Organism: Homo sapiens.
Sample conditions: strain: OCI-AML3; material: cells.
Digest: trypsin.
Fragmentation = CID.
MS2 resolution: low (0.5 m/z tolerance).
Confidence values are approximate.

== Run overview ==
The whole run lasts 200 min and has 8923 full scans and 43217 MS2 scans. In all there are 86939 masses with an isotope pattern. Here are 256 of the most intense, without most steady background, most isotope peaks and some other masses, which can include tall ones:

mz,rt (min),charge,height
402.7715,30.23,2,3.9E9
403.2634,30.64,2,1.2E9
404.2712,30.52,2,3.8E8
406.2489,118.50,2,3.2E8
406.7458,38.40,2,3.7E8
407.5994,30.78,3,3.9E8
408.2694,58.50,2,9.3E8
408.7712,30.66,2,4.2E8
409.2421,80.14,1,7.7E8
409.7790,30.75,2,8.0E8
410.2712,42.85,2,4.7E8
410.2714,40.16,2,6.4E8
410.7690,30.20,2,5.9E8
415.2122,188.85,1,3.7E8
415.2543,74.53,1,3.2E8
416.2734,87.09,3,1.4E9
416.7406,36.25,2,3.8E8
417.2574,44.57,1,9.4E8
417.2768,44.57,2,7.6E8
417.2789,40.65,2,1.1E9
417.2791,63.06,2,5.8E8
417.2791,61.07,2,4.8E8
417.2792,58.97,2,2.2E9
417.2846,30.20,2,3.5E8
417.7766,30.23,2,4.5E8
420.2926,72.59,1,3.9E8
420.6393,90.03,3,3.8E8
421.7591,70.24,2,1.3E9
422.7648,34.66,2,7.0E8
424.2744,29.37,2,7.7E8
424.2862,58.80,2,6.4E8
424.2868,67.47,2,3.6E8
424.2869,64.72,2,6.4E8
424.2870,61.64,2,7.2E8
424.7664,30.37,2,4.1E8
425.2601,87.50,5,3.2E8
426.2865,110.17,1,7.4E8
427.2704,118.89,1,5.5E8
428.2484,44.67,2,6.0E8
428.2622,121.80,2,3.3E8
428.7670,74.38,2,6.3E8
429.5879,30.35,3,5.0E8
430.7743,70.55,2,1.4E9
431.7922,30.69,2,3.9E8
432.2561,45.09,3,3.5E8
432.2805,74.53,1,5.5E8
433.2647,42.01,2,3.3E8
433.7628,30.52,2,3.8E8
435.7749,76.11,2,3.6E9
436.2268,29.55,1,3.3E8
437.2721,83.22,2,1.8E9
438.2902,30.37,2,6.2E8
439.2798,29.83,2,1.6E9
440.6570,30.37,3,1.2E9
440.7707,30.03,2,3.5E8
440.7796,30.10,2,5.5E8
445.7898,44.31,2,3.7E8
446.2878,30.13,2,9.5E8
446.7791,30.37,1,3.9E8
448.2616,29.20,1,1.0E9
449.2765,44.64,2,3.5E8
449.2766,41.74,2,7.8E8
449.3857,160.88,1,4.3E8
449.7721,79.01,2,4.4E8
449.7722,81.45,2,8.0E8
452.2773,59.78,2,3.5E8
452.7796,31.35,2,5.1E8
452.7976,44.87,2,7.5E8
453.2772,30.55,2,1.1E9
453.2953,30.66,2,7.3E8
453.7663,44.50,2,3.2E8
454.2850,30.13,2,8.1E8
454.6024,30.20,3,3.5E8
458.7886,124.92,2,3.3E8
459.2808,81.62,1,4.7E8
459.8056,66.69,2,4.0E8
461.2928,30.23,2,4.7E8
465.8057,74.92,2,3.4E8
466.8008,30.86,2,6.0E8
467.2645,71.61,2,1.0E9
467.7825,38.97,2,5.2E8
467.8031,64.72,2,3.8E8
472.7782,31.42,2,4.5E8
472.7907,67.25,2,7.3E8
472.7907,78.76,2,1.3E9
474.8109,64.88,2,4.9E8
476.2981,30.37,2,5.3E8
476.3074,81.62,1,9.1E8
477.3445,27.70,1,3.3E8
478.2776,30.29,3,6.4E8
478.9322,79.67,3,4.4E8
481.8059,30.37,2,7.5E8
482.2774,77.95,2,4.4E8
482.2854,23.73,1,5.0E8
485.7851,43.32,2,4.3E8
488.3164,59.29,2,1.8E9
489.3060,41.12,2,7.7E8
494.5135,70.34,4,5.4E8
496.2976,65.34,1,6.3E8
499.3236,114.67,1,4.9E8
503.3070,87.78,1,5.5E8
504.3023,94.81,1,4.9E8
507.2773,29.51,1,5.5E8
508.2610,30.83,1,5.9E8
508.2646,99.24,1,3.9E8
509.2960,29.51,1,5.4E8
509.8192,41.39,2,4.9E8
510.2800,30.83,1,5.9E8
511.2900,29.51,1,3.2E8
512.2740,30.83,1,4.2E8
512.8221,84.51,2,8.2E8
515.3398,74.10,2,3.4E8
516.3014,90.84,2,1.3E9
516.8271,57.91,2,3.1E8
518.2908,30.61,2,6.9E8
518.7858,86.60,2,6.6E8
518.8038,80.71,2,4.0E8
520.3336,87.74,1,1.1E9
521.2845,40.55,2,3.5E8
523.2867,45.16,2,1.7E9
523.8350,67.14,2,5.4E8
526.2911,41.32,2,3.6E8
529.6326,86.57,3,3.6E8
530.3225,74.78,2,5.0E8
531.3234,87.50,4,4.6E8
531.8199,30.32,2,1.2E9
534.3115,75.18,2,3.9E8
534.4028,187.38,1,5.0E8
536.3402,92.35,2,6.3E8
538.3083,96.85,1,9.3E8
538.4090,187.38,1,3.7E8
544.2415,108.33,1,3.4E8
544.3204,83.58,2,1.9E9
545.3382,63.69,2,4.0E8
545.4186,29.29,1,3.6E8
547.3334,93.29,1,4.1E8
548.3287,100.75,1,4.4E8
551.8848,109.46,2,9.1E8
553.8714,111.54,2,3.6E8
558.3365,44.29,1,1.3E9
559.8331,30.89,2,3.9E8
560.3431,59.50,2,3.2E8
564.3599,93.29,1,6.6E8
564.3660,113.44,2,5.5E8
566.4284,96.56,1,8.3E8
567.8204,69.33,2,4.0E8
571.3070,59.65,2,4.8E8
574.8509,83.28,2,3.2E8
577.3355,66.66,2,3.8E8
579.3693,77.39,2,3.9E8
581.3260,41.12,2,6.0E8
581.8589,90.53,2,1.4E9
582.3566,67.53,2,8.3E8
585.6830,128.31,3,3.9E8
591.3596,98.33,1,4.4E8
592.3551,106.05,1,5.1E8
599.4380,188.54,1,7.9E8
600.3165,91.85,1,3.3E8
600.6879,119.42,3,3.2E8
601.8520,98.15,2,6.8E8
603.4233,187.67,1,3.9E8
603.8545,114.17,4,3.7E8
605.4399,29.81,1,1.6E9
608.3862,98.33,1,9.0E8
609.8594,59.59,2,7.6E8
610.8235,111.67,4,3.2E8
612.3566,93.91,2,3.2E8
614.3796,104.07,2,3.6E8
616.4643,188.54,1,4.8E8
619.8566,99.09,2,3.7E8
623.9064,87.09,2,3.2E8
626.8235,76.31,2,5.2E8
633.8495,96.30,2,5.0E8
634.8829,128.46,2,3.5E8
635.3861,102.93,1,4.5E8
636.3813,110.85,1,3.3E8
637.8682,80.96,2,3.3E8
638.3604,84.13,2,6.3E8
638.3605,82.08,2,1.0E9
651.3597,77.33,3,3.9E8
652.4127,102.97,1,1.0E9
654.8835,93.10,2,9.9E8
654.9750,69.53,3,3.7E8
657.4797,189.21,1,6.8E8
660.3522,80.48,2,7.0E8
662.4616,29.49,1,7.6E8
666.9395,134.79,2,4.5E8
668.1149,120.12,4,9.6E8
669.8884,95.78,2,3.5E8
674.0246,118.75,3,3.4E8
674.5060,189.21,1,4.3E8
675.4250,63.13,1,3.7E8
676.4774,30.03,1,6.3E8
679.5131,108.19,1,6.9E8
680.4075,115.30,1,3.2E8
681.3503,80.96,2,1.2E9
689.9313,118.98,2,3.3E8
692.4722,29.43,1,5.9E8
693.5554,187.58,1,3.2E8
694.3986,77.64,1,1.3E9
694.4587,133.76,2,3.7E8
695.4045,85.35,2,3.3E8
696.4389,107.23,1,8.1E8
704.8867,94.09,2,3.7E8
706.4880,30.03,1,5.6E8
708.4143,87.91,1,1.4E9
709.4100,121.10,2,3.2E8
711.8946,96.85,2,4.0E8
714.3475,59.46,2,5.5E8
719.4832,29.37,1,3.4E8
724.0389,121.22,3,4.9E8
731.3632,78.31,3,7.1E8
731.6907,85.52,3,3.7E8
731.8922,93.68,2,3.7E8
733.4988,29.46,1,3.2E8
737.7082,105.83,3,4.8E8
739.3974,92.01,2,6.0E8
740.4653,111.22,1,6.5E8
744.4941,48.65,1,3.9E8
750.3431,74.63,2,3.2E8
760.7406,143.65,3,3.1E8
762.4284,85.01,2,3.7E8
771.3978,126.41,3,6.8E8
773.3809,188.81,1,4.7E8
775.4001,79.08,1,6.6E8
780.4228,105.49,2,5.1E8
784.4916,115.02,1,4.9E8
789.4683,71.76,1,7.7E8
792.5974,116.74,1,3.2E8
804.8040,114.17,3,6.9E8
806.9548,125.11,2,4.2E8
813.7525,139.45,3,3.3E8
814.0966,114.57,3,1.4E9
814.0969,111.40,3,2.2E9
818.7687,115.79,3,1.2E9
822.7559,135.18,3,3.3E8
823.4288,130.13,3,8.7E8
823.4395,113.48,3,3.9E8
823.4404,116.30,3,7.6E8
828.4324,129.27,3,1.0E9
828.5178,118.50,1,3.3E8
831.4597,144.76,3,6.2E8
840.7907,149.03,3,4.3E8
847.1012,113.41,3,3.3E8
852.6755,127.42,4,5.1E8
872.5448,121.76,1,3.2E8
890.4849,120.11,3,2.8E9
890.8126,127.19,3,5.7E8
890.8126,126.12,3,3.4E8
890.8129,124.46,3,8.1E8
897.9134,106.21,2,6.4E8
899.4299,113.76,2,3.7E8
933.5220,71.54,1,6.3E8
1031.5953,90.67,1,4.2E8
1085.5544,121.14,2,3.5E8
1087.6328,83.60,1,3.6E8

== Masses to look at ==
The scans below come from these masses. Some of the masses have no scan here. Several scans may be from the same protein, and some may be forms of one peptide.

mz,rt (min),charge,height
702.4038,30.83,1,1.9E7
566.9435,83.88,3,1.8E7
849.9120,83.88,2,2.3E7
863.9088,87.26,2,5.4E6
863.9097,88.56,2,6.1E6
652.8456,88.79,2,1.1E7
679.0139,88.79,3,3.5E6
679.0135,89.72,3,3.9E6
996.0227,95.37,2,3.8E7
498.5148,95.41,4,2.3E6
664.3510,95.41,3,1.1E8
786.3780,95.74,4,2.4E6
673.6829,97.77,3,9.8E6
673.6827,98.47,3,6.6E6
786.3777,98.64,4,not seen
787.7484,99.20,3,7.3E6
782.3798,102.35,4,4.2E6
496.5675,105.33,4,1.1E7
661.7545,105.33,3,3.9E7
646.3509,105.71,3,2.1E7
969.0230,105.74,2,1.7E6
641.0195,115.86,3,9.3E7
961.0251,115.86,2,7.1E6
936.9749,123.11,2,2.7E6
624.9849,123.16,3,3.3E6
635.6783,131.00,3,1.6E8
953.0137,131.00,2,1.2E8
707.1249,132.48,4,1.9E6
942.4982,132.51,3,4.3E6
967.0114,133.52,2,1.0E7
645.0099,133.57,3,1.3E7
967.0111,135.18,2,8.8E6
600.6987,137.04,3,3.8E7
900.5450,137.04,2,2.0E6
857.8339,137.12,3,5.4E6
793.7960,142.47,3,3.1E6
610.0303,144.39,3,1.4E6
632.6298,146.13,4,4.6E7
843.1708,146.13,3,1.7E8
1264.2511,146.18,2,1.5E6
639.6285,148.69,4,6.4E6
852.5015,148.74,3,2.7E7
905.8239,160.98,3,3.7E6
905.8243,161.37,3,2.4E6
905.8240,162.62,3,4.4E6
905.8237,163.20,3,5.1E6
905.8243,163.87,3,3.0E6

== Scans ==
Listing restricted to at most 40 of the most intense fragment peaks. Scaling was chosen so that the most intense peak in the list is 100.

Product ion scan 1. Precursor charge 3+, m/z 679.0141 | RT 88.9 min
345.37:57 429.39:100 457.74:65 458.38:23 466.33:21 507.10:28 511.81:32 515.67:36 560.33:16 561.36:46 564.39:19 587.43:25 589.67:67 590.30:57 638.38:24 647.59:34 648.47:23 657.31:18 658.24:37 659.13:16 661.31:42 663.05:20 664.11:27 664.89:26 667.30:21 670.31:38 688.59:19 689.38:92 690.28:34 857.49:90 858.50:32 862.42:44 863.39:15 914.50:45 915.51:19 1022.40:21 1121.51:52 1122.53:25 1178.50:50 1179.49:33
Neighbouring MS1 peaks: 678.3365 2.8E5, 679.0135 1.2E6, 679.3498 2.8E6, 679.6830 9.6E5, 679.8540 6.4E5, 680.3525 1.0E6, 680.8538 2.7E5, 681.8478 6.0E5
Leading candidate: (tmt)-M(ox)ADEAVC(cam)VGPAPTS(fo)K(tmt)
Est. probability: 0.20
Alternative assignments: (tmt)-M(ox)ADEAVC(cam)VGPAPT(fo)SK(tmt) (0.15)
These differ only in where the modification sits.
Fragment matches under the best match: 429.39 = y6^2, 689.38 = y4, 857.49 = y6, 589.67 = b9^2, 457.74 = y7^2, 345.37 = y4^2, 1121.51 = b8, 1178.50 = b9, 561.36 = b8^2, 914.50 = y7, 862.42 = b6, 690.28 = y4 M+1, 1179.49 = b9 M+1, 858.50 = y6 M+1, 511.81 = b7^2, 507.10 = y8^2, 587.43 = y9^2, 1122.53 = b8 M+1, 638.38 = b10^2, 1022.40 = b7, 915.51 = y7 M+1, 863.39 = b6 M+1

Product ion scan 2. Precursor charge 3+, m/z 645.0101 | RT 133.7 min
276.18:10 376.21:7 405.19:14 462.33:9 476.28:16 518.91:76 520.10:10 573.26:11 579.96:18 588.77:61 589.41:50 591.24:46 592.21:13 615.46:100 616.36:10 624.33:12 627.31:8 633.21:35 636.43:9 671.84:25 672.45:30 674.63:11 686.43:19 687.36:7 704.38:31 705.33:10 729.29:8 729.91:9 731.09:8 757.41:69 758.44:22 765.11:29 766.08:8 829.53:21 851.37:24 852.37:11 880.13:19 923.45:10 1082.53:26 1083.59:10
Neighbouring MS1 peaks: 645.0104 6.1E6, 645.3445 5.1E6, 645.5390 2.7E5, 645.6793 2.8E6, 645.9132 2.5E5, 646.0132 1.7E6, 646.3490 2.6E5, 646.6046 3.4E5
Leading candidate: (tmt)-VVEEAPS(fo)IFLDAETR
Est. probability: 0.85
Fragment matches: 615.46 = b9^2, 757.41 = b5, 588.77 = y10^2, 591.24 = y5, 704.38 = y6, 765.11 = b12^2, 1082.53 = b8, 671.84 = b10^2, 851.37 = y7, 758.44 = b5 M+1, 829.53 = b13^2, 686.43 = b4, 880.13 = b14^2, 579.96 = y10-H2O^2, 476.28 = y4, 405.19 = y3, 592.21 = y5 M+1, 624.33 = y11^2, 573.26 = y5-H2O, 852.37 = y7 M+1, 1083.59 = b8 M+1, 705.33 = y6 M+1, 276.18 = y2, 729.29 = b11^2

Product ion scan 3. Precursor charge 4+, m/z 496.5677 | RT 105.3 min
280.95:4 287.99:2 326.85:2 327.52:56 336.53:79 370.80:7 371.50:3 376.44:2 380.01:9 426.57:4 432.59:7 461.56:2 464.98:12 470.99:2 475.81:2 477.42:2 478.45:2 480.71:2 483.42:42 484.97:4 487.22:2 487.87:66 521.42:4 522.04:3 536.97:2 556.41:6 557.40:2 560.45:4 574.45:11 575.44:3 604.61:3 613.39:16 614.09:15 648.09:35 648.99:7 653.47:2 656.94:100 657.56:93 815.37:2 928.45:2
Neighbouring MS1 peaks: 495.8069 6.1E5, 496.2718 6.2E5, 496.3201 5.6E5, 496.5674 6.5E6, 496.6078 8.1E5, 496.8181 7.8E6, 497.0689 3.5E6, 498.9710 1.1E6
Leading candidate: (tmt)-K(tmt)LLLDPSSPPTK(tmt)
Est. probability: 0.99
Fragment matches: 656.94 = b8^2, 336.53 = y4^2, 648.09 = b8-H2O^2, 613.39 = b7^2, 574.45 = y3, 380.01 = y5^2, 556.41 = y3-H2O, 575.44 = y3 M+1, 287.99 = y3^2, 477.42 = y2

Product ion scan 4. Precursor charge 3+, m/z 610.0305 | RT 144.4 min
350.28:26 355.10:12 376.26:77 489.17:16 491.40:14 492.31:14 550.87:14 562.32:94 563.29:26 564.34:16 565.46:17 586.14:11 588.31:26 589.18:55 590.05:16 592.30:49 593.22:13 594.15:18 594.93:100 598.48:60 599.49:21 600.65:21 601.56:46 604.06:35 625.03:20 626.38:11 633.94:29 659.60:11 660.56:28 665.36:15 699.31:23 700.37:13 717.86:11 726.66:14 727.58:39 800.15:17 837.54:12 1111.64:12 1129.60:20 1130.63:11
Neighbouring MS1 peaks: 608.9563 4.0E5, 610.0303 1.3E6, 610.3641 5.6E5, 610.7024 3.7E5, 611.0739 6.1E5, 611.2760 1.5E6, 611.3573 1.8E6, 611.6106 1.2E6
Leading candidate: (tmt)-LAVLSSS(fo)LTHWK(tmt)
Est. probability: 0.10
Alternative assignments: (tmt)-LAVLS(fo)SSLTHWK(tmt) (0.10); (tmt)-LAVLSS(fo)SLTHWK(tmt) (0.10)
These differ only in where the modification sits.
Fragment matches under the best match: 562.32 = y2, 376.26 = y1, 601.56 = y8^2, 604.06 = parent-H2O^3, 633.94 = b10^2, 350.28 = y3^2, 563.29 = y2 M+1, 699.31 = y3, 1129.60 = b9, 625.03 = b10-H2O^2, 565.46 = b9^2, 700.37 = y3 M+1, 717.86 = b11-H2O^2, 1130.63 = b9 M+1, 626.38 = b4

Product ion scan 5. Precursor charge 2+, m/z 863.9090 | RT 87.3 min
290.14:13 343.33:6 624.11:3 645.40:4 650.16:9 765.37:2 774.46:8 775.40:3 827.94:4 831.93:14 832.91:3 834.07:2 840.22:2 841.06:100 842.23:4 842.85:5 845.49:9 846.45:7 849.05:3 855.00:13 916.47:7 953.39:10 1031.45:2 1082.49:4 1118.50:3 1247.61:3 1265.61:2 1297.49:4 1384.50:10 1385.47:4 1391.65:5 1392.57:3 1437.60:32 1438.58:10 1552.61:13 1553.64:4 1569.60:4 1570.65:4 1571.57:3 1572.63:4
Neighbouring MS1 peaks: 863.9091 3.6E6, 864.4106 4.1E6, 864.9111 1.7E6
Leading candidate: (tmt)-LSSQEAAS(fo)SFGDDR
Est. probability: 0.80
Alternative assignments: (tmt)-LSSQEAASS(fo)FGDDR (0.05)
These differ only in where the modification sits.
Fragment matches under the best match: 1437.60 = b12, 855.00 = parent-H2O^2, 1552.61 = b13, 290.14 = y2, 1438.58 = b12 M+1, 1384.50 = y13, 953.39 = y9, 845.49 = b6, 774.46 = b5, 916.47 = b7, 343.33 = b1, 645.40 = b4, 1385.47 = y13 M+1, 1297.49 = y12, 1082.49 = y10, 1553.64 = b13 M+1, 1247.61 = b10-H2O, 775.40 = b5 M+1, 1118.50 = b9, 1031.45 = b8, 1265.61 = b10

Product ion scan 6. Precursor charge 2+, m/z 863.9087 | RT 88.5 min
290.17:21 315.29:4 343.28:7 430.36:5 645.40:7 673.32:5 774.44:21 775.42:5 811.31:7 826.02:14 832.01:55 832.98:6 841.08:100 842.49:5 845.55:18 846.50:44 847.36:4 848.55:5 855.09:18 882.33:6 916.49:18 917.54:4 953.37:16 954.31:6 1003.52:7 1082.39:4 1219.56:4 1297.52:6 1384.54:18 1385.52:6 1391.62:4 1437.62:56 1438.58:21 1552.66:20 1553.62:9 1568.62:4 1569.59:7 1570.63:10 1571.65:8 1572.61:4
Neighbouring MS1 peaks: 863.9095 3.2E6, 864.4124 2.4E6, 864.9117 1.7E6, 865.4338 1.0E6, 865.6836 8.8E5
Leading candidate: (tmt)-LSSQEAASS(fo)FGDDR
Est. probability: 0.75
Alternative assignments: (tmt)-LSSQEAAS(fo)SFGDDR (0.05)
These differ only in where the modification sits.
Fragment matches under the best match: 1437.62 = b12, 774.44 = b5, 1438.58 = b12 M+1, 290.17 = y2, 1552.66 = b13, 1384.54 = y13, 916.49 = b7, 845.55 = b6, 855.09 = parent-H2O^2, 953.37 = y9, 1553.62 = b13 M+1, 811.31 = y7, 343.28 = b1, 1003.52 = b8, 645.40 = b4, 1385.52 = y13 M+1, 1297.52 = y12, 954.31 = y9 M+1, 882.33 = y8, 775.42 = b5 M+1, 430.36 = b2, 1082.39 = y10, 917.54 = b7 M+1, 315.29 = a1

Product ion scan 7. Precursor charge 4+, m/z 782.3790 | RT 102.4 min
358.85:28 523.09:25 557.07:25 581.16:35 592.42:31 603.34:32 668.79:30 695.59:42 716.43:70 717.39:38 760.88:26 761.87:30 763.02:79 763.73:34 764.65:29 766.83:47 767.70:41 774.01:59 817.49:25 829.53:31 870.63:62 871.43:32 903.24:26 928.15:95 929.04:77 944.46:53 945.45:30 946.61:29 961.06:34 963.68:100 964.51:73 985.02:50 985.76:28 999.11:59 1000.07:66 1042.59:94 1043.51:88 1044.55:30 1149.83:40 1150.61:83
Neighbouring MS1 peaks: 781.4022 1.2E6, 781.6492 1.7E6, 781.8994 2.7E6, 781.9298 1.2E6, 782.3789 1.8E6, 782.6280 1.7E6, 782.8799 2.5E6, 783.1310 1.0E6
Leading candidate: (tmt)-TASNIIDVSAADSQGMEQHEYMDRAR isolated at M+2
Est. probability: 0.60
Fragment matches: 716.43 = b5, 944.46 = b7, 717.39 = b5 M+1, 603.34 = b4, 829.53 = b6, 945.45 = b7 M+1, 358.85 = b5^2

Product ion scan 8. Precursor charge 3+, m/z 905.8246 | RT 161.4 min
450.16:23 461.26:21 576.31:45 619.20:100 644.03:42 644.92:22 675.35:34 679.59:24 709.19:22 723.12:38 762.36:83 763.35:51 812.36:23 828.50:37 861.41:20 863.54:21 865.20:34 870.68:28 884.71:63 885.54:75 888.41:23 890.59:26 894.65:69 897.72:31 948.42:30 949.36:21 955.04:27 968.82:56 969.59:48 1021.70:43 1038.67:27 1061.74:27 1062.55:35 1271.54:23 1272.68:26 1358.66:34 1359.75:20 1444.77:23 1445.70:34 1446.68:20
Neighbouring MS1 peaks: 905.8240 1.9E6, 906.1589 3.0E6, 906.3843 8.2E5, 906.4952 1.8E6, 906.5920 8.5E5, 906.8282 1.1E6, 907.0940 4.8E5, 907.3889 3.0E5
Leading candidate: (tmt)-LNVTS(fo)TWNLASPLLSVSVDGTQR
Est. probability: 0.15
Alternative assignments: (tmt)-LNVTST(fo)WNLASPLLSVSVDGTQR (0.10); (tmt)-LNVT(fo)STWNLASPLLSVSVDGTQR (0.10)
These differ only in where the modification sits.
Fragment matches under the best match: 762.36 = y7, 884.71 = b14^2, 968.82 = b16-H2O^2, 763.35 = y7 M+1, 576.31 = y5, 644.03 = b9^2, 723.12 = b11^2, 675.35 = y6, 1358.66 = y13, 948.42 = y9, 1061.74 = b18-H2O^2 or y10, 679.59 = b10^2 or y13^2, 1271.54 = b22^2 or y12, 1444.77 = b11, 949.36 = y9 M+1, 461.26 = y4, 861.41 = y8, 1359.75 = y13 M+1

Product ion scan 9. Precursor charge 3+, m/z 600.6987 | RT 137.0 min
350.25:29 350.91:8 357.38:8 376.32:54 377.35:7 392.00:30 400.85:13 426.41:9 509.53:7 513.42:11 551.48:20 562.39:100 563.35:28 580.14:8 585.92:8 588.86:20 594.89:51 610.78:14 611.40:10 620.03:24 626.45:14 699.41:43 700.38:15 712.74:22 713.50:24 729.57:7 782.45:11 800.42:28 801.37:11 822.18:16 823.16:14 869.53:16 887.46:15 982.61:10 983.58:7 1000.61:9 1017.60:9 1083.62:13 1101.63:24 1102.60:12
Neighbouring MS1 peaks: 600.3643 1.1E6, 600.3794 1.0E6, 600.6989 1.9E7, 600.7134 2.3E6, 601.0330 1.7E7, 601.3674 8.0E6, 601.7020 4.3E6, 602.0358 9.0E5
Leading candidate: (tmt)-LAVLSSSLTHWK(tmt)
Est. probability: 0.99
Fragment matches: 562.39 = y2, 376.32 = y1, 594.89 = parent-H2O^3, 699.41 = y3, 392.00 = b6-H2O^2, 350.25 = y3^2, 563.35 = y2 M+1, 800.42 = y4, 713.50 = b5, 620.03 = b10^2, 1101.63 = b9, 551.48 = b9^2, 869.53 = b7-H2O, 887.46 = b7, 700.38 = y3 M+1, 626.45 = b4, 400.85 = b6^2 or y4^2, 1083.62 = b9-H2O, 1102.60 = b9 M+1, 513.42 = b3, 782.45 = y4-H2O or b6-H2O, 801.37 = y4 M+1, 982.61 = b8-H2O or y6-H2O, 1000.61 = y6 or b8, 377.35 = y1 M+1, 729.57 = y11^2

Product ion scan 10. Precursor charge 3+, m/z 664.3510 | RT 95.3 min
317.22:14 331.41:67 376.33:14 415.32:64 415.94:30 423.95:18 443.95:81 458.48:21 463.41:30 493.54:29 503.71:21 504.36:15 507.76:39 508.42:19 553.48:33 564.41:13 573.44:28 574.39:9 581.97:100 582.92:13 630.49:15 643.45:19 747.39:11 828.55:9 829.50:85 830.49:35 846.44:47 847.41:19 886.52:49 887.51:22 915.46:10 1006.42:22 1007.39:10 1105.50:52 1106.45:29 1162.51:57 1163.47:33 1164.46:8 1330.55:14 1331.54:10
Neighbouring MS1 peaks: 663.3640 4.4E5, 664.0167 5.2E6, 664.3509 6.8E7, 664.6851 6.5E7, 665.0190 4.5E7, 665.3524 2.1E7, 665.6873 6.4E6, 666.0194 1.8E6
Leading candidate: (tmt)-MADEAVC(cam)VGPAPTSK(tmt)
Est. probability: 0.99
Fragment matches: 581.97 = b9^2, 829.50 = y6, 443.95 = y7^2, 331.41 = y4^2, 415.32 = y6^2, 1162.51 = b9, 1105.50 = b8, 886.52 = y7, 846.44 = b6, 830.49 = y6 M+1, 553.48 = b8^2, 1163.47 = b9 M+1, 463.41 = y2, 493.54 = y8^2, 1106.45 = b8 M+1, 573.44 = y9^2, 1006.42 = b7, 887.51 = y7 M+1, 503.71 = b7^2, 643.45 = y4-H2O, 847.41 = b6 M+1, 423.95 = b6^2, 630.49 = b10^2, 1330.55 = b11, 376.33 = y1, 564.41 = y3, 747.39 = b5, 1331.54 = b11 M+1, 1007.39 = b7 M+1

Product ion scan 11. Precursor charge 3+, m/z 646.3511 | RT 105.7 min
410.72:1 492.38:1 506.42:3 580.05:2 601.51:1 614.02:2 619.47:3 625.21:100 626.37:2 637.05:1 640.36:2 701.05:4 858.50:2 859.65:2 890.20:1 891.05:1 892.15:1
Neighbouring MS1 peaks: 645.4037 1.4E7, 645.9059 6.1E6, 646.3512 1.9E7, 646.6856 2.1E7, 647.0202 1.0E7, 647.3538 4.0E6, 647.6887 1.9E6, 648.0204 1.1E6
Leading candidate: (tmt)-K(tmt)NFYFLEM(ox)NTR
Est. probability: 0.90
Fragment matches: 701.05 = b7^2, 506.42 = b4^2, 580.05 = b5^2

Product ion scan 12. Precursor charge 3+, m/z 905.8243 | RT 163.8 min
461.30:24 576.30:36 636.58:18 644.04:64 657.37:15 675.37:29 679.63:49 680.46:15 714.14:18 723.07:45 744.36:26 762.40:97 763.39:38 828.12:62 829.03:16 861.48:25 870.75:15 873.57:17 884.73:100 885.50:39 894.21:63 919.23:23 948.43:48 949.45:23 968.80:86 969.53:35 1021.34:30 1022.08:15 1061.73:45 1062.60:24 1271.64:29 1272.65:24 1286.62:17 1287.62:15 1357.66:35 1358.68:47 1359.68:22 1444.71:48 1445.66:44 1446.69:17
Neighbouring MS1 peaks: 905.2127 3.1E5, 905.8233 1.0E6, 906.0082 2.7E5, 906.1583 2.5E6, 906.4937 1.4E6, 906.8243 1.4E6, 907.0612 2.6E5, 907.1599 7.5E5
Leading candidate: (tmt)-LNVTS(fo)TWNLASPLLSVSVDGTQR
Est. probability: 0.40
Alternative assignments: (tmt)-LNVTST(fo)WNLASPLLSVSVDGTQR (0.40); (tmt)-LNVT(fo)STWNLASPLLSVSVDGTQR (0.10)
These differ only in where the modification sits.
Fragment matches under the best match: 884.73 = b14^2, 762.40 = y7, 968.80 = b16-H2O^2, 828.12 = b13^2, 679.63 = y13^2 or b10^2, 1444.71 = b11, 948.43 = y9, 1358.68 = y13, 723.07 = b11^2, 1061.73 = y10 or b18-H2O^2, 1445.66 = b11 M+1, 763.39 = y7 M+1, 576.30 = y5, 1357.66 = b10, 1021.34 = b17^2 or y19-H2O^2, 1271.64 = y12, 675.37 = y6, 744.36 = y7-H2O or a5, 861.48 = y8, 461.30 = y4, 1272.65 = y12 M+1, 949.45 = y9 M+1, 919.23 = b15-H2O^2, 1359.68 = y13 M+1, 636.58 = y12^2, 714.14 = b11-H2O^2, 1286.62 = b9, 873.57 = b6, 1287.62 = b9 M+1, 657.37 = b4 or y6-H2O

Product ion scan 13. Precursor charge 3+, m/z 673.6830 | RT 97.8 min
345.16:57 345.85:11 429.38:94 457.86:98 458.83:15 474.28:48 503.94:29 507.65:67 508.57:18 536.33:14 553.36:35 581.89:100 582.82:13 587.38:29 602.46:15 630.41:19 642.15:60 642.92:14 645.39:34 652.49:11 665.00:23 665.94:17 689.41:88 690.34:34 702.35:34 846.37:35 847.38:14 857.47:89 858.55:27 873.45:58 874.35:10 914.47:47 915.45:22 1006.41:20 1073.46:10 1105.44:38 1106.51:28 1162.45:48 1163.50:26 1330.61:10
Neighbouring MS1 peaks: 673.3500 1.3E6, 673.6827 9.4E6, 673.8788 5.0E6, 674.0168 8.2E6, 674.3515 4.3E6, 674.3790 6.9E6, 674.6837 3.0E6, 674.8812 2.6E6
Leading candidate: (tmt)-MADEAVC(cam)VGPAPTS(fo)K(tmt)
Est. probability: 0.20
Alternative assignments: (tmt)-MADEAVC(cam)VGPAPT(fo)SK(tmt) (0.15)
These differ only in where the modification sits.
Fragment matches under the best match: 581.89 = b9^2, 457.86 = y7^2, 429.38 = y6^2, 857.47 = y6, 689.41 = y4, 507.65 = y8^2, 345.16 = y4^2, 474.28 = y2-NH3, 1162.45 = b9, 914.47 = y7, 1105.44 = b8, 846.37 = b6, 553.36 = b8^2, 690.34 = y4 M+1, 503.94 = b7^2, 587.38 = y9^2, 1106.51 = b8 M+1, 858.55 = y6 M+1, 1163.50 = b9 M+1, 915.45 = y7 M+1, 1006.41 = b7, 630.41 = b10^2, 847.38 = b6 M+1, 1330.61 = b11

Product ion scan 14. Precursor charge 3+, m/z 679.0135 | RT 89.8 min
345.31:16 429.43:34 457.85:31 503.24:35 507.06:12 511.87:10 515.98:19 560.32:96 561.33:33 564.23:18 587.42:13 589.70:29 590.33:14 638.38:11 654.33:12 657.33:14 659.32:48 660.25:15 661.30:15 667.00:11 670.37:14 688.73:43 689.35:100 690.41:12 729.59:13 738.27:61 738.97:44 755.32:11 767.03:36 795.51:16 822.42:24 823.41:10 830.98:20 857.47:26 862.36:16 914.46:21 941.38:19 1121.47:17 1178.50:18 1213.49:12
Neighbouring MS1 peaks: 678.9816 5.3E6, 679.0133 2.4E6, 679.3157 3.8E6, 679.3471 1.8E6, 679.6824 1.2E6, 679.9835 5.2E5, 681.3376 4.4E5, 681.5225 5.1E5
Leading candidate: (tmt)-M(ox)ADEAVC(cam)VGPAPTS(fo)K(tmt)
Est. probability: 0.20
Alternative assignments: (tmt)-M(ox)ADEAVC(cam)VGPAPT(fo)SK(tmt) (0.15)
These differ only in where the modification sits.
Fragment matches under the best match: 689.35 = y4, 429.43 = y6^2, 457.85 = y7^2, 589.70 = b9^2, 857.47 = y6, 914.46 = y7, 1178.50 = b9, 1121.47 = b8, 345.31 = y4^2, 862.36 = b6, 587.42 = y9^2, 507.06 = y8^2, 690.41 = y4 M+1, 638.38 = b10^2, 511.87 = b7^2

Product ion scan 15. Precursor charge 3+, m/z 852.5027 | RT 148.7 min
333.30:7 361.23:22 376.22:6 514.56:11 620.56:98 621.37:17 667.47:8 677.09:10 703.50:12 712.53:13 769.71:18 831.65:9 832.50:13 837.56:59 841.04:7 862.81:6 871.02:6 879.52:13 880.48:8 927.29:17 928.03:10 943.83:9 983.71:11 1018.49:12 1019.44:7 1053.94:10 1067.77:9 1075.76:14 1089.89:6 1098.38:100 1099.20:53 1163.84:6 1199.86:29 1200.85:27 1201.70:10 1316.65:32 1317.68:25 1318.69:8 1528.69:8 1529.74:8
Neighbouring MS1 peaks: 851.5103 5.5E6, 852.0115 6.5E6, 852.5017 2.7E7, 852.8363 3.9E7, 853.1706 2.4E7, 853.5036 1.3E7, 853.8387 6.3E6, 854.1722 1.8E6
Leading candidate: (tmt)-MPVIK(tmt)PDIANWELS(fo)VK(tmt)
Est. probability: 0.85
Fragment matches: 1098.38 = y15^2, 620.56 = b7^2, 1316.65 = y9, 1317.68 = y9 M+1, 361.23 = b1, 769.71 = b10^2, 927.29 = b12^2, 832.50 = y5, 712.53 = b9^2, 1018.49 = y6, 703.50 = y4, 983.71 = b13^2, 514.56 = b5^2, 677.09 = b8^2, 943.83 = y12^2, 1528.69 = y11, 1529.74 = y11 M+1, 333.30 = a1, 1019.44 = y6 M+1, 862.81 = b11^2, 376.22 = y1

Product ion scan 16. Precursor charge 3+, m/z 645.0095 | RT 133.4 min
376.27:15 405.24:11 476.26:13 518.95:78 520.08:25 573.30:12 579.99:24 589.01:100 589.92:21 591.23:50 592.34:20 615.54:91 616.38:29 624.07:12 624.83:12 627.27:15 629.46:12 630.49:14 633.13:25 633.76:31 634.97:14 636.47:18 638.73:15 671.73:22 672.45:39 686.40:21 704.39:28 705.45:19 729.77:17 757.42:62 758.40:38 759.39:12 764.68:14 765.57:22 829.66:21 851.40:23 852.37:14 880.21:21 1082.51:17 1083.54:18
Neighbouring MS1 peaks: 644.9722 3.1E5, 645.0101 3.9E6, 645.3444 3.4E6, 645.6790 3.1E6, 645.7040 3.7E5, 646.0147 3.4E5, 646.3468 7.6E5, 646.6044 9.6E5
Same precursor as scan 2 and at about the same time. The peaks in common include that scan's b13^2, b14^2, y3, y4, y5, y6, y7 and y10^2.
Leading candidate: (tmt)-VVEEAPS(fo)IFLDAETR
Est. probability: 0.85
Fragment matches: 589.01 = y10^2, 615.54 = b9^2, 757.42 = b5, 591.23 = y5, 758.40 = b5 M+1, 704.39 = y6, 579.99 = y10-H2O^2, 851.40 = y7, 671.73 = b10^2, 880.21 = b14^2, 829.66 = b13^2, 686.40 = b4, 592.34 = y5 M+1, 1082.51 = b8, 852.37 = y7 M+1, 476.26 = y4, 573.30 = y5-H2O, 405.24 = y3

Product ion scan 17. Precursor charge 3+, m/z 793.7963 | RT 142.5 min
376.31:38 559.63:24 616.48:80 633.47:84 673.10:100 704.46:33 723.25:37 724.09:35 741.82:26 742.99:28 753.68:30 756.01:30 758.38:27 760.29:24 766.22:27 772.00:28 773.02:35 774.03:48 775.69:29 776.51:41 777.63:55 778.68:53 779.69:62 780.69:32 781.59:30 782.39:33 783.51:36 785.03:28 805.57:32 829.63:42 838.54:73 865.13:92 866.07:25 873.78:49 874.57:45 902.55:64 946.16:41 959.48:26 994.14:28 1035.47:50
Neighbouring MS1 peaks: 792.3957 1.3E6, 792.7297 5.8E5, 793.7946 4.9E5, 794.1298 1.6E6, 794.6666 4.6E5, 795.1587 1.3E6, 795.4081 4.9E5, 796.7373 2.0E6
Leading candidate: (tmt)-K(tmt)NWC(cam)ALITETAGSLK(tmt)
Est. probability: 0.99
Fragment matches: 673.10 = b7^2, 633.47 = y4, 616.48 = b6^2, 838.54 = b10^2, 902.55 = b12^2, 1035.47 = y8, 946.16 = b13^2, 376.31 = y1, 704.46 = y5, 805.57 = y6

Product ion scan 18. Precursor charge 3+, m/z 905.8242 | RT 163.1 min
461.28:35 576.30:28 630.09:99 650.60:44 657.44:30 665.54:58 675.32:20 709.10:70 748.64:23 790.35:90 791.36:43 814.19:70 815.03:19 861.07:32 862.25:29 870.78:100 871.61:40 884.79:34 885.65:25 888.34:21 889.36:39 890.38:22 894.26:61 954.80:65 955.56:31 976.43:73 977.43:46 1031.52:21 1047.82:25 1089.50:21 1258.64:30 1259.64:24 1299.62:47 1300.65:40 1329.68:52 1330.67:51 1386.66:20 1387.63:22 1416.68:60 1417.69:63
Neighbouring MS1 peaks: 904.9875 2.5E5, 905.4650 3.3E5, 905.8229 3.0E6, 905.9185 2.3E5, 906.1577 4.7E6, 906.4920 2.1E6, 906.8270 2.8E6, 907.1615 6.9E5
Leading candidate: (tmt)-LNVTSTWNLASPLLSVS(fo)VDGTQR
Est. probability: 0.85
Alternative assignments: (tmt)-LNVTSTWNLASPLLS(fo)VSVDGTQR (0.05)
These differ only in where the modification sits.
Fragment matches under the best match: 870.78 = b14^2, 790.35 = y7, 976.43 = y9, 709.10 = b11^2, 814.19 = b13^2, 1417.69 = b11 M+1, 1416.68 = b11, 1329.68 = b10, 1330.67 = b10 M+1, 1299.62 = y12, 977.43 = y9 M+1, 650.60 = y12^2, 791.36 = y7 M+1, 1300.65 = y12 M+1, 889.36 = y8, 461.28 = y4, 1258.64 = b9, 657.44 = b4, 576.30 = y5, 1259.64 = b9 M+1, 748.64 = b12-H2O^2, 890.38 = y8 M+1, 1387.63 = y13 M+1, 1031.52 = b7, 1089.50 = y10, 1386.66 = y13, 675.32 = y6

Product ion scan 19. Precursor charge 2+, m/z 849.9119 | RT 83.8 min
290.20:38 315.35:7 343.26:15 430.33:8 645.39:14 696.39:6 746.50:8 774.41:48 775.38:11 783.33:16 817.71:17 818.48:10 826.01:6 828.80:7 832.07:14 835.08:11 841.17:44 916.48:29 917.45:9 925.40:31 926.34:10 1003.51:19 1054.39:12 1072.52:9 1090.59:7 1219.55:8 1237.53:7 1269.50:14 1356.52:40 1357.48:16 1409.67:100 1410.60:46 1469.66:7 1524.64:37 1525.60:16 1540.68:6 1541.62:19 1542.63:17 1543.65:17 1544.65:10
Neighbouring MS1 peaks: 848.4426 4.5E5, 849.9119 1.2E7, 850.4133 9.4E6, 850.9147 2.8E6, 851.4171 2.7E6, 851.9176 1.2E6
Leading candidate: (tmt)-LSSQEAASSFGDDR
Est. probability: 0.99
Fragment matches: 1409.67 = b12, 774.41 = b5, 1410.60 = b12 M+1, 841.17 = parent-H2O^2, 1356.52 = y13, 290.20 = y2, 1524.64 = b13, 925.40 = y9, 916.48 = b7, 1003.51 = b8, 783.33 = y7, 1357.48 = y13 M+1, 1525.60 = b13 M+1, 343.26 = b1, 645.39 = b4, 1269.50 = y12, 1054.39 = y10, 775.38 = b5 M+1, 926.34 = y9 M+1, 1072.52 = b9-H2O, 917.45 = b7 M+1, 430.33 = b2, 746.50 = a5, 1219.55 = b10-H2O, 1237.53 = b10, 1090.59 = b9, 315.35 = a1, 696.39 = y6

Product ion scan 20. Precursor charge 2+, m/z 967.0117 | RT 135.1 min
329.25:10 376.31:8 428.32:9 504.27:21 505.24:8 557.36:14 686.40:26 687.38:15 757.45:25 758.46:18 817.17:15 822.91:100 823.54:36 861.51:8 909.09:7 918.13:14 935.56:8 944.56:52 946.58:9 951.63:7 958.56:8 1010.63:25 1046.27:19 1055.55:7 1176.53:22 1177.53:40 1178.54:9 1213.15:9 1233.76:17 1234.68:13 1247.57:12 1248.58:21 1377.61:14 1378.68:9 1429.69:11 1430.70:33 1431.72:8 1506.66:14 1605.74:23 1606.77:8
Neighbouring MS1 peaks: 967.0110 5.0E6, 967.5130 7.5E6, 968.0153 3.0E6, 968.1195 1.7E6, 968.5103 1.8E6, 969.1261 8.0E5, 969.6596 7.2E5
Leading candidate: (tmt)-VVEEAPSIFLDAET(fo)R
Est. probability: 0.35
Fragment matches: 686.40 = b4, 757.45 = b5, 1176.53 = y10, 504.27 = y4, 687.38 = b4 M+1, 557.36 = b3, 1247.57 = y11, 1429.69 = b11, 329.25 = b1, 428.32 = b2, 861.51 = y7-H2O, 505.24 = y4 M+1

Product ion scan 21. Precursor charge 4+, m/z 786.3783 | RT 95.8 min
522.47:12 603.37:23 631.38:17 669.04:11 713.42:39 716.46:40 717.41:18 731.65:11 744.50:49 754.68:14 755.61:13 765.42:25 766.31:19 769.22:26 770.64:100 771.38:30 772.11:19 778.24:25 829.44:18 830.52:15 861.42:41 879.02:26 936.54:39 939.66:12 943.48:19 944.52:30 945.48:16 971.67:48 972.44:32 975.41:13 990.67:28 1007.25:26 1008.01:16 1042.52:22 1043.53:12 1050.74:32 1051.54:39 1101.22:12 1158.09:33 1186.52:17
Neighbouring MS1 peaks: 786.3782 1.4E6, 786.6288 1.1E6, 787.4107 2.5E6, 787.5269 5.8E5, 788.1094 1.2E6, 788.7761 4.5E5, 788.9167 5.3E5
Leading candidate: (tmt)-TASNIIDVSAADSQGM(ox)EQHEYMDRAR isolated at M+2
Est. probability: 0.45
Alternative assignments: (tmt)-TASNIIDVSAADSQGMEQHEYM(ox)DRAR isolated at M+2 (0.15)
These differ only in where the modification sits.
Fragment matches under the best match: 716.46 = b5, 771.38 = y20^3, 944.52 = b7, 603.37 = b4, 717.41 = b5 M+1, 829.44 = b6, 631.38 = y5-NH3, 945.48 = b7 M+1, 1101.22 = b19^2

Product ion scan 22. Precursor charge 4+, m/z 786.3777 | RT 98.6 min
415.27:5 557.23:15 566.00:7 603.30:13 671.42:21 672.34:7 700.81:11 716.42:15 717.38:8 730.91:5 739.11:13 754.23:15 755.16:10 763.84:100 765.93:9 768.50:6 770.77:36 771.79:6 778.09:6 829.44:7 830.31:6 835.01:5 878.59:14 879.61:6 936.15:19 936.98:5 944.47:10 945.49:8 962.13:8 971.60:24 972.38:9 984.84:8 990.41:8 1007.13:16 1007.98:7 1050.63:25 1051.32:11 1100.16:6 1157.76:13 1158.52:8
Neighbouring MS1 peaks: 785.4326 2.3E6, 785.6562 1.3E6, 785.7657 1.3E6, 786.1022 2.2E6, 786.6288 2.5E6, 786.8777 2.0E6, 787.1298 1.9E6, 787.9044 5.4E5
Leading candidate: (tmt)-TASNIIDVSAADSQGMEQHEYM(ox)DRAR isolated at M+2
Est. probability: 0.30
Alternative assignments: (tmt)-TASNIIDVSAADSQGM(ox)EQHEYMDRAR isolated at M+2 (0.20)
These differ only in where the modification sits.
Fragment matches under the best match: 716.42 = b5, 1157.76 = b20^2, 603.30 = b4, 944.47 = b7, 717.38 = b5 M+1, 829.44 = b6

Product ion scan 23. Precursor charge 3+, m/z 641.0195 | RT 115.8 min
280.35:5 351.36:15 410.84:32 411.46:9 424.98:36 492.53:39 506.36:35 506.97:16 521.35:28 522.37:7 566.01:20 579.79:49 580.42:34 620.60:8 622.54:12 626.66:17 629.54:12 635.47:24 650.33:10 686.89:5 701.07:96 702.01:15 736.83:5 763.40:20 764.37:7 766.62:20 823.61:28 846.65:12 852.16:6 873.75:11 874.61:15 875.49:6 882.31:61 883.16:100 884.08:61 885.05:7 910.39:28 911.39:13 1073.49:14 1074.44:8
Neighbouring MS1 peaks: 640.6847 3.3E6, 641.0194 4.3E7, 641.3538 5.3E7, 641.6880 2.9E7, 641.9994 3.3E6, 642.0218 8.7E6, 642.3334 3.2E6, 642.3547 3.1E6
Against scan 11, this peptide measures about 15.99 Da lighter. Recurring here: that scan's b4^2, b5^2 and b7^2.
Leading candidate: (tmt)-K(tmt)NFYFLEMNTR
Est. probability: 0.99
Fragment matches: 701.07 = b7^2, 579.79 = b5^2, 424.98 = b3^2, 506.36 = b4^2, 823.61 = b9^2, 521.35 = y4, 910.39 = y7, 763.40 = y6, 766.62 = b8^2, 351.36 = b2^2, 1073.49 = y8, 911.39 = y7 M+1, 650.33 = y5, 1074.44 = y8 M+1, 764.37 = y6 M+1, 522.37 = y4 M+1

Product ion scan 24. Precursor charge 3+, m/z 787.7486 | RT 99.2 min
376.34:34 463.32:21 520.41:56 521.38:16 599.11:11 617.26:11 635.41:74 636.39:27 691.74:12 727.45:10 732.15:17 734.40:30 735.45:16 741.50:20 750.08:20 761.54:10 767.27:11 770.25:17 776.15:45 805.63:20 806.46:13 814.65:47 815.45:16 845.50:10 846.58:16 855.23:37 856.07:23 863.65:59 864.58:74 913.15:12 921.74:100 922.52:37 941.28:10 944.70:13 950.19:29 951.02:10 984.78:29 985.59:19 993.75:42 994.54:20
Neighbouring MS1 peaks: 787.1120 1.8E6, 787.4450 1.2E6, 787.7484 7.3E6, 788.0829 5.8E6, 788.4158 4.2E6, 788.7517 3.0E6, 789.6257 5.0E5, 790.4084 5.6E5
Leading candidate: VHTVVASNNGSVFSVEVDGSK(tmt)
Est. probability: 0.99
Fragment matches: 921.74 = b18^2, 635.41 = y4, 863.65 = y6, 520.41 = y3, 814.65 = b16^2, 993.75 = b20^2, 855.23 = b17-H2O^2, 376.34 = y1, 734.40 = y5, 950.19 = b19^2, 636.39 = y4 M+1, 463.32 = y2, 750.08 = b15^2, 805.63 = b16-H2O^2, 521.38 = y3 M+1, 735.45 = y5 M+1, 599.11 = y9^2, 845.50 = y6-H2O

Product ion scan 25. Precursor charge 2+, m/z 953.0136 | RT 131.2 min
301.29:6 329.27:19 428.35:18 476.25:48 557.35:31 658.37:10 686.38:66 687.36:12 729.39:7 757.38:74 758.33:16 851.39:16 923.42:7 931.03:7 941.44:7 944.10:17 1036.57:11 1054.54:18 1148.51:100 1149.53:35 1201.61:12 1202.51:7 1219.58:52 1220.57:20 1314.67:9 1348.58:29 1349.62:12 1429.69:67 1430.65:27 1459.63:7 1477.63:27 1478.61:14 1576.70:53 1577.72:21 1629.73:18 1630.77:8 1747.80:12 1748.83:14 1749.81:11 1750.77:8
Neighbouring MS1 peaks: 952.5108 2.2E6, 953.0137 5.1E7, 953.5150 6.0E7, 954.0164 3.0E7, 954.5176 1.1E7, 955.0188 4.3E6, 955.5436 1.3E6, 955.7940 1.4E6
Compared with scan 16, this peptide measures about 27.99 Da lighter. Shared peaks include that scan's b4, b5, y4 and y7. Shifted by that mass: that scan's b8 to 1054.54.
Leading candidate: (tmt)-VVEEAPSIFLDAETR
Est. probability: 0.99
Fragment matches: 1148.51 = y10, 757.38 = b5, 1429.69 = b11, 686.38 = b4, 1576.70 = y14, 1219.58 = y11, 476.25 = y4, 1149.53 = y10 M+1, 557.35 = b3, 1348.58 = y12, 1477.63 = y13, 1430.65 = b11 M+1, 1577.72 = y14 M+1, 1220.57 = y11 M+1, 329.27 = b1, 1054.54 = b8, 428.35 = b2, 1629.73 = b13, 944.10 = parent-H2O^2, 851.39 = y7, 758.33 = b5 M+1, 1478.61 = y13 M+1, 1201.61 = b9, 687.36 = b4 M+1, 1349.62 = y12 M+1, 1036.57 = b8-H2O, 658.37 = a4, 1314.67 = b10, 1630.77 = b13 M+1, 941.44 = b7, 1459.63 = y13-H2O, 923.42 = b7-H2O, 729.39 = a5, 301.29 = a1

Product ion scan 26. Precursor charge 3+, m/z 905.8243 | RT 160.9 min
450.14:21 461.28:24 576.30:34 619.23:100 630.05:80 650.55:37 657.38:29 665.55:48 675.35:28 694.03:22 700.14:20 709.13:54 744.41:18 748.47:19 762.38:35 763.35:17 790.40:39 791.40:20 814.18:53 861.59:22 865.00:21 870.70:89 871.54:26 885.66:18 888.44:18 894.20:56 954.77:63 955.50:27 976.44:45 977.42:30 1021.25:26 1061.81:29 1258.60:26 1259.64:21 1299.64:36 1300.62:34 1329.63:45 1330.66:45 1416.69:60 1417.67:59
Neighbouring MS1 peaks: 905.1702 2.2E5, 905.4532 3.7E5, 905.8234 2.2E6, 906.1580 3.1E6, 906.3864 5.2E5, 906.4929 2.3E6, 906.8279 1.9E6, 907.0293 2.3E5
Same precursor as scan 18, but 2 min earlier. A modification may sit on another residue here, which would move the fragments between the two sites. Recurring here: scan 18's b13^2, b14^2, y4, y5, y6, y9, y12 and y12^2.
Leading candidate: (tmt)-LNVTSTWNLASPLLS(fo)VSVDGTQR
Est. probability: 0.80
Alternative assignments: (tmt)-LNVTSTWNLASPLLSVS(fo)VDGTQR (0.10)
These differ only in where the modification sits.
Fragment matches under the best match: 870.70 = b14^2, 1416.69 = b11, 1417.67 = b11 M+1, 709.13 = b11^2, 814.18 = b13^2, 1329.63 = b10, 976.44 = y9, 1330.66 = b10 M+1, 650.55 = y12^2, 1299.64 = y12, 762.38 = y7, 1300.62 = y12 M+1, 576.30 = y5, 977.42 = y9 M+1, 657.38 = b4, 1061.81 = b18-H2O^2, 675.35 = y6, 1258.60 = b9, 1021.25 = b17^2, 461.28 = y4, 861.59 = b14-H2O^2 or y8, 694.03 = y13^2, 1259.64 = b9 M+1, 700.14 = b11-H2O^2, 748.47 = b12-H2O^2, 744.41 = b5, 763.35 = y7 M+1

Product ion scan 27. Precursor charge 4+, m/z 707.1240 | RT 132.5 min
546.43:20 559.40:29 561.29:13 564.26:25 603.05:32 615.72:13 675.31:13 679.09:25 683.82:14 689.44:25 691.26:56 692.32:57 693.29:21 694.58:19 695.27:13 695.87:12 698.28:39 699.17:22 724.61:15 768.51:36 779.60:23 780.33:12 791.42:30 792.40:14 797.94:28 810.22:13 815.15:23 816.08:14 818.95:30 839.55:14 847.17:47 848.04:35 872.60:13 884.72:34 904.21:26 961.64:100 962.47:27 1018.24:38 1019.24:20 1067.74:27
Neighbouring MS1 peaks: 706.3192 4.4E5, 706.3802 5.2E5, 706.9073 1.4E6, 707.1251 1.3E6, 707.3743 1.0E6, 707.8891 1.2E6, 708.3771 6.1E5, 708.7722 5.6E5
Leading candidate: (tmt)-LQVEHPVTEC(cam)ITGLDLVQEM(ox)IR
Est. probability: 0.90
Fragment matches: 961.64 = b15^2, 692.32 = y5, 847.17 = y14^2, 1018.24 = b16^2, 768.51 = b11^2, 791.42 = y6, 818.95 = b12^2, 1067.74 = b17^2, 904.21 = b14^2, 564.26 = y4, 693.29 = y5 M+1, 792.40 = y6 M+1, 675.31 = y5-NH3

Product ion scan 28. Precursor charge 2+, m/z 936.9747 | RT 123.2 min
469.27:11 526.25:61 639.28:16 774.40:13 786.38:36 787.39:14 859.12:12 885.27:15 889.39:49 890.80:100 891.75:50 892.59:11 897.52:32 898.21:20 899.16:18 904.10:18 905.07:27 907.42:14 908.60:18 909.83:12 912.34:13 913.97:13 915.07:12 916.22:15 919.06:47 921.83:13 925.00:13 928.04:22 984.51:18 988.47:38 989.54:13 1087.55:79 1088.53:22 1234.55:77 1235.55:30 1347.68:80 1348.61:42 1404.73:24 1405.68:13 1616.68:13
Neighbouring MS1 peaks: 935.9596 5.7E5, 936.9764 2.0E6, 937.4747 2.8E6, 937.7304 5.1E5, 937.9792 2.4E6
Leading candidate: (tmt)-C(cam)LAAEDVVFIGPDTH
Est. probability: 0.99
Fragment matches: 1347.68 = b10, 1087.55 = b8, 1234.55 = b9, 526.25 = y5, 889.39 = b6, 1348.61 = b10 M+1, 988.47 = b7, 786.38 = y7, 1235.55 = b9 M+1, 1404.73 = b11, 1088.53 = b8 M+1, 928.04 = parent-H2O^2, 984.51 = y9, 639.28 = y6, 787.39 = y7 M+1, 1405.68 = b11 M+1, 1616.68 = b13, 774.40 = b5, 989.54 = b7 M+1, 469.27 = y4

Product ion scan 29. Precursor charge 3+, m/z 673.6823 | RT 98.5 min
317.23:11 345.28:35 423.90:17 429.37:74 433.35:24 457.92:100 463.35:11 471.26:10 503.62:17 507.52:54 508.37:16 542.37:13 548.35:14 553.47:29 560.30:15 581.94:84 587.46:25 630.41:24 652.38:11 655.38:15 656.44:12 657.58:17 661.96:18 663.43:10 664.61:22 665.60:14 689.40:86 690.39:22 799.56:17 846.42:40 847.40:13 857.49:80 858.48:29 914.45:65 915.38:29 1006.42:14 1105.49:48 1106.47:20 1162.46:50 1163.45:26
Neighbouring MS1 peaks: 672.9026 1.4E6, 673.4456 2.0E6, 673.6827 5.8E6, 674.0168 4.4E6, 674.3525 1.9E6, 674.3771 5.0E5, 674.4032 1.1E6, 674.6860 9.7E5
Leading candidate: (tmt)-MADEAVC(cam)VGPAPT(fo)SK(tmt)
Est. probability: 0.35
Alternative assignments: (tmt)-MADEAVC(cam)VGPAPTS(fo)K(tmt) (0.05)
These differ only in where the modification sits.
Fragment matches under the best match: 457.92 = y7^2, 689.40 = y4, 581.94 = b9^2, 857.49 = y6, 429.37 = y6^2, 914.45 = y7, 507.52 = y8^2, 1162.46 = b9, 1105.49 = b8, 846.42 = b6, 345.28 = y4^2, 915.38 = y7 M+1, 553.47 = b8^2, 858.48 = y6 M+1, 1163.45 = b9 M+1, 587.46 = y9^2, 630.41 = b10^2, 690.39 = y4 M+1, 1106.47 = b8 M+1, 503.62 = b7^2, 423.90 = b6^2, 1006.42 = b7, 847.40 = b6 M+1, 463.35 = y2, 663.43 = y11-H2O^2

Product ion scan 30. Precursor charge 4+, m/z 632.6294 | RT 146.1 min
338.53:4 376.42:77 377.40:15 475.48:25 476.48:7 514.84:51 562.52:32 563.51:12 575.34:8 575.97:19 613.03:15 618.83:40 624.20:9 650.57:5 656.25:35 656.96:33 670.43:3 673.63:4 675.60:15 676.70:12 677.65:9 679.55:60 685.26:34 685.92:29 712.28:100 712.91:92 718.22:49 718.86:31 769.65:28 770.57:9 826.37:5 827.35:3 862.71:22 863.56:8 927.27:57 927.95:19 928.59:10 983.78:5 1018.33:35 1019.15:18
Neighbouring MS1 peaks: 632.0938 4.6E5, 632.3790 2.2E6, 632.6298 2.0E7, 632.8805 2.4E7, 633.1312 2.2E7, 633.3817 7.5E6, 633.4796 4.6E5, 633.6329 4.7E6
Against scan 15, the neutral mass is about 28.00 Da lighter. The peaks in common include that scan's b9^2, b10^2, b11^2, b12^2, b13^2 and y1. Shifted by that mass: scan 15's y4 to 675.60.
Leading candidate: (tmt)-MPVIK(tmt)PDIANWELSVK(tmt)
Est. probability: 0.99
Fragment matches: 712.91 = b9^2, 376.42 = y1, 927.27 = b12^2, 1018.33 = b14-H2O^2, 562.52 = y3, 769.65 = b10^2, 475.48 = y2, 862.71 = b11^2, 377.40 = y1 M+1, 675.60 = y4, 563.51 = y3 M+1, 476.48 = y2 M+1, 983.78 = b13^2, 338.53 = y4^2, 670.43 = b4

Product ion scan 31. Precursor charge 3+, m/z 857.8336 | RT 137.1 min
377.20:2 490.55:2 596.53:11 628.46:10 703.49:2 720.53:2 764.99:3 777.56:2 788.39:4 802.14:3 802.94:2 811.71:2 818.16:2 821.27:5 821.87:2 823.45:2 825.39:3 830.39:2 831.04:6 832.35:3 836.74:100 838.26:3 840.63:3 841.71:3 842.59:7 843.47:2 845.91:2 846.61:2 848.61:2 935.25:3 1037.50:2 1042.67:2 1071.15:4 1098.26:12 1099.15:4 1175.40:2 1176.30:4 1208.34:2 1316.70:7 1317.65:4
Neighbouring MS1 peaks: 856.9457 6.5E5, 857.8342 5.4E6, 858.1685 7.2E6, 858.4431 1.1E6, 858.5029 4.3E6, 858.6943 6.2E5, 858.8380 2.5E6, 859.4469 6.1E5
Leading candidate: (tmt)-M(ox)PVIK(tmt)PDIANWELS(fo)VK(tmt)
Est. probability: 0.40
Fragment matches: 1098.26 = y15^2, 628.46 = b7^2, 1316.70 = y9, 1317.65 = y9 M+1, 764.99 = y11^2, 832.35 = y5, 703.49 = y4, 777.56 = b10^2, 377.20 = b1

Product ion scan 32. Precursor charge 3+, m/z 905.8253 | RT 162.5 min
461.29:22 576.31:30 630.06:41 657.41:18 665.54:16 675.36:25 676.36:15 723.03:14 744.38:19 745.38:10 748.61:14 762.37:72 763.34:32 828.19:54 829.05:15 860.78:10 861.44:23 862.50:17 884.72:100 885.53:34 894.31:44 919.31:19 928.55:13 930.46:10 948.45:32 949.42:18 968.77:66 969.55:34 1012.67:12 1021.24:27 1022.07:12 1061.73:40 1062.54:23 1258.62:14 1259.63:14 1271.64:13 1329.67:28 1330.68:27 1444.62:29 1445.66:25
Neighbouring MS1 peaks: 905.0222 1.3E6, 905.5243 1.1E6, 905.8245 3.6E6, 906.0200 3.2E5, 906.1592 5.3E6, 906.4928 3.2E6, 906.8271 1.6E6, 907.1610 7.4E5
Same precursor as scan 18. A modification may sit on another residue here, which would move the fragments between the two sites. Shared peaks include scan 18's b4, b9, b10, y4, y5 and y6.
Leading candidate: (tmt)-LNVTSTWNLAS(fo)PLLSVSVDGTQR
Est. probability: 0.90
Fragment matches: 884.72 = b14^2, 762.37 = y7, 968.77 = b16-H2O^2, 828.19 = b13^2, 630.06 = b9^2, 1061.73 = b18-H2O^2 or y10, 948.45 = y9, 763.34 = y7 M+1, 576.31 = y5, 1444.62 = b11, 1329.67 = b10, 1021.24 = b17^2 or y19-H2O^2, 1330.68 = b10 M+1, 675.36 = y6, 1445.66 = b11 M+1, 861.44 = y8, 461.29 = y4, 744.38 = b5 or y7-H2O, 657.41 = b4, 949.42 = y9 M+1, 665.54 = b10^2, 676.36 = y6 M+1, 723.03 = b11^2, 1258.62 = b9, 1271.64 = y12, 930.46 = y9-H2O

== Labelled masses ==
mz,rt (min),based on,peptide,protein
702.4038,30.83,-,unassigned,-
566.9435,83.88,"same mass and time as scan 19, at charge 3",(tmt)-LSSQEAASSFGDDR,PCCA
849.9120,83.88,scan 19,(tmt)-LSSQEAASSFGDDR,PCCA
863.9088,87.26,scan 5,(tmt)-LSSQEAAS(fo)SFGDDR (site uncertain),PCCA
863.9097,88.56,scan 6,(tmt)-LSSQEAASS(fo)FGDDR (site uncertain),PCCA
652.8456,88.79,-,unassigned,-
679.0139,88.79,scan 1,(tmt)-M(ox)ADEAVC(cam)VGPAPTS(fo)K(tmt) (only a guess),"PCCA, if the peptide is right"
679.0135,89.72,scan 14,(tmt)-M(ox)ADEAVC(cam)VGPAPTS(fo)K(tmt) (only a guess),"PCCA, if the peptide is right"
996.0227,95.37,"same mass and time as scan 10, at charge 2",(tmt)-MADEAVC(cam)VGPAPTSK(tmt),PCCA
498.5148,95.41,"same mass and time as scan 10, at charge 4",(tmt)-MADEAVC(cam)VGPAPTSK(tmt),PCCA
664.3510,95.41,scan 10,(tmt)-MADEAVC(cam)VGPAPTSK(tmt),PCCA
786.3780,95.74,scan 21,(tmt)-TASNIIDVSAADSQGM(ox)EQHEYMDRAR isolated at M+2 (only a guess),"LAMTOR1, if the peptide is right"
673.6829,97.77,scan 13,(tmt)-MADEAVC(cam)VGPAPTS(fo)K(tmt) (only a guess),"PCCA, if the peptide is right"
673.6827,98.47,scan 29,(tmt)-MADEAVC(cam)VGPAPT(fo)SK(tmt) (only a guess),"PCCA, if the peptide is right"
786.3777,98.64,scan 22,(tmt)-TASNIIDVSAADSQGMEQHEYM(ox)DRAR isolated at M+2 (only a guess),"LAMTOR1, if the peptide is right"
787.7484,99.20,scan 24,VHTVVASNNGSVFSVEVDGSK(tmt),PCCA
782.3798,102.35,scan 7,(tmt)-TASNIIDVSAADSQGMEQHEYMDRAR isolated at M+2 (uncertain),"LAMTOR1, if the peptide is right"
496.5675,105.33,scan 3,(tmt)-K(tmt)LLLDPSSPPTK(tmt),LAMTOR1
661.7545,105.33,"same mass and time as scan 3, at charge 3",(tmt)-K(tmt)LLLDPSSPPTK(tmt),LAMTOR1
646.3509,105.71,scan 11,(tmt)-K(tmt)NFYFLEM(ox)NTR,PCCA
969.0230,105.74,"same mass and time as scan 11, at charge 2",(tmt)-K(tmt)NFYFLEM(ox)NTR,PCCA
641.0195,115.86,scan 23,(tmt)-K(tmt)NFYFLEMNTR,PCCA
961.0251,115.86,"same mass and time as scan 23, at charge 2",(tmt)-K(tmt)NFYFLEMNTR,PCCA
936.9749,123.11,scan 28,(tmt)-C(cam)LAAEDVVFIGPDTH,PCCA
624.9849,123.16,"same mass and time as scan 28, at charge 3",(tmt)-C(cam)LAAEDVVFIGPDTH,PCCA
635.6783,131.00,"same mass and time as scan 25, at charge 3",(tmt)-VVEEAPSIFLDAETR,PCCA
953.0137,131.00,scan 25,(tmt)-VVEEAPSIFLDAETR,PCCA
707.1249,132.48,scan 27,(tmt)-LQVEHPVTEC(cam)ITGLDLVQEM(ox)IR,PCCA
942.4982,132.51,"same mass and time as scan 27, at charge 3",(tmt)-LQVEHPVTEC(cam)ITGLDLVQEM(ox)IR,PCCA
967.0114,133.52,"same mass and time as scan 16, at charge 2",(tmt)-VVEEAPS(fo)IFLDAETR,PCCA
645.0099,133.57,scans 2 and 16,(tmt)-VVEEAPS(fo)IFLDAETR,PCCA
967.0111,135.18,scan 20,(tmt)-VVEEAPSIFLDAET(fo)R (only a guess),"PCCA, if the peptide is right"
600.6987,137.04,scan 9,(tmt)-LAVLSSSLTHWK(tmt),LAMTOR1
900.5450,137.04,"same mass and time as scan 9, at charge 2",(tmt)-LAVLSSSLTHWK(tmt),LAMTOR1
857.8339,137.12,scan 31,(tmt)-M(ox)PVIK(tmt)PDIANWELS(fo)VK(tmt) (only a guess),"PCCA, if the peptide is right"
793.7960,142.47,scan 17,(tmt)-K(tmt)NWC(cam)ALITETAGSLK(tmt),ARHGEF1
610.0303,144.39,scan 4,(tmt)-LAVLSSS(fo)LTHWK(tmt) (only a guess),"LAMTOR1, if the peptide is right"
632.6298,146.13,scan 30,(tmt)-MPVIK(tmt)PDIANWELSVK(tmt),PCCA
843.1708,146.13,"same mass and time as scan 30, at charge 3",(tmt)-MPVIK(tmt)PDIANWELSVK(tmt),PCCA
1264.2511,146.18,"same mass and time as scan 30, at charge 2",(tmt)-MPVIK(tmt)PDIANWELSVK(tmt),PCCA
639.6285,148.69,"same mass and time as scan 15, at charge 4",(tmt)-MPVIK(tmt)PDIANWELS(fo)VK(tmt),PCCA
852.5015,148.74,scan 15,(tmt)-MPVIK(tmt)PDIANWELS(fo)VK(tmt),PCCA
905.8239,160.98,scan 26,(tmt)-LNVTSTWNLASPLLS(fo)VSVDGTQR (site uncertain),PCCA
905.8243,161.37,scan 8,(tmt)-LNVTS(fo)TWNLASPLLSVSVDGTQR (only a guess),"PCCA, if the peptide is right"
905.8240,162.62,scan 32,(tmt)-LNVTSTWNLAS(fo)PLLSVSVDGTQR,PCCA
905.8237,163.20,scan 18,(tmt)-LNVTSTWNLASPLLSVS(fo)VDGTQR (site uncertain),PCCA
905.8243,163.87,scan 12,(tmt)-LNVTS(fo)TWNLASPLLSVSVDGTQR (site uncertain),PCCA

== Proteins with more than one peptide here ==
- Scans 2, 5, 6, 10, 11, 12, 15, 16, 18, 19, 23, 24, 25, 26, 27, 28, 30 and 32: 9 peptides of Propionyl-CoA carboxylase alpha chain, mitochondrial (PCCA, P05165). These scans cover residues 105-119, 155-169, 244-257, 299-313, 343-375, 549-564 and 569-612 of its 728 residues. Scans 1, 8, 13, 14, 20, 29 and 31 may belong here too.
- Scans 3 and 9: 2 peptides of Ragulator complex protein LAMTOR1 (LAMTOR1, Q6IAA8). These scans cover residues 20-31 and 92-103 of its 161 residues. Scans 4, 7, 21 and 22 may belong here too.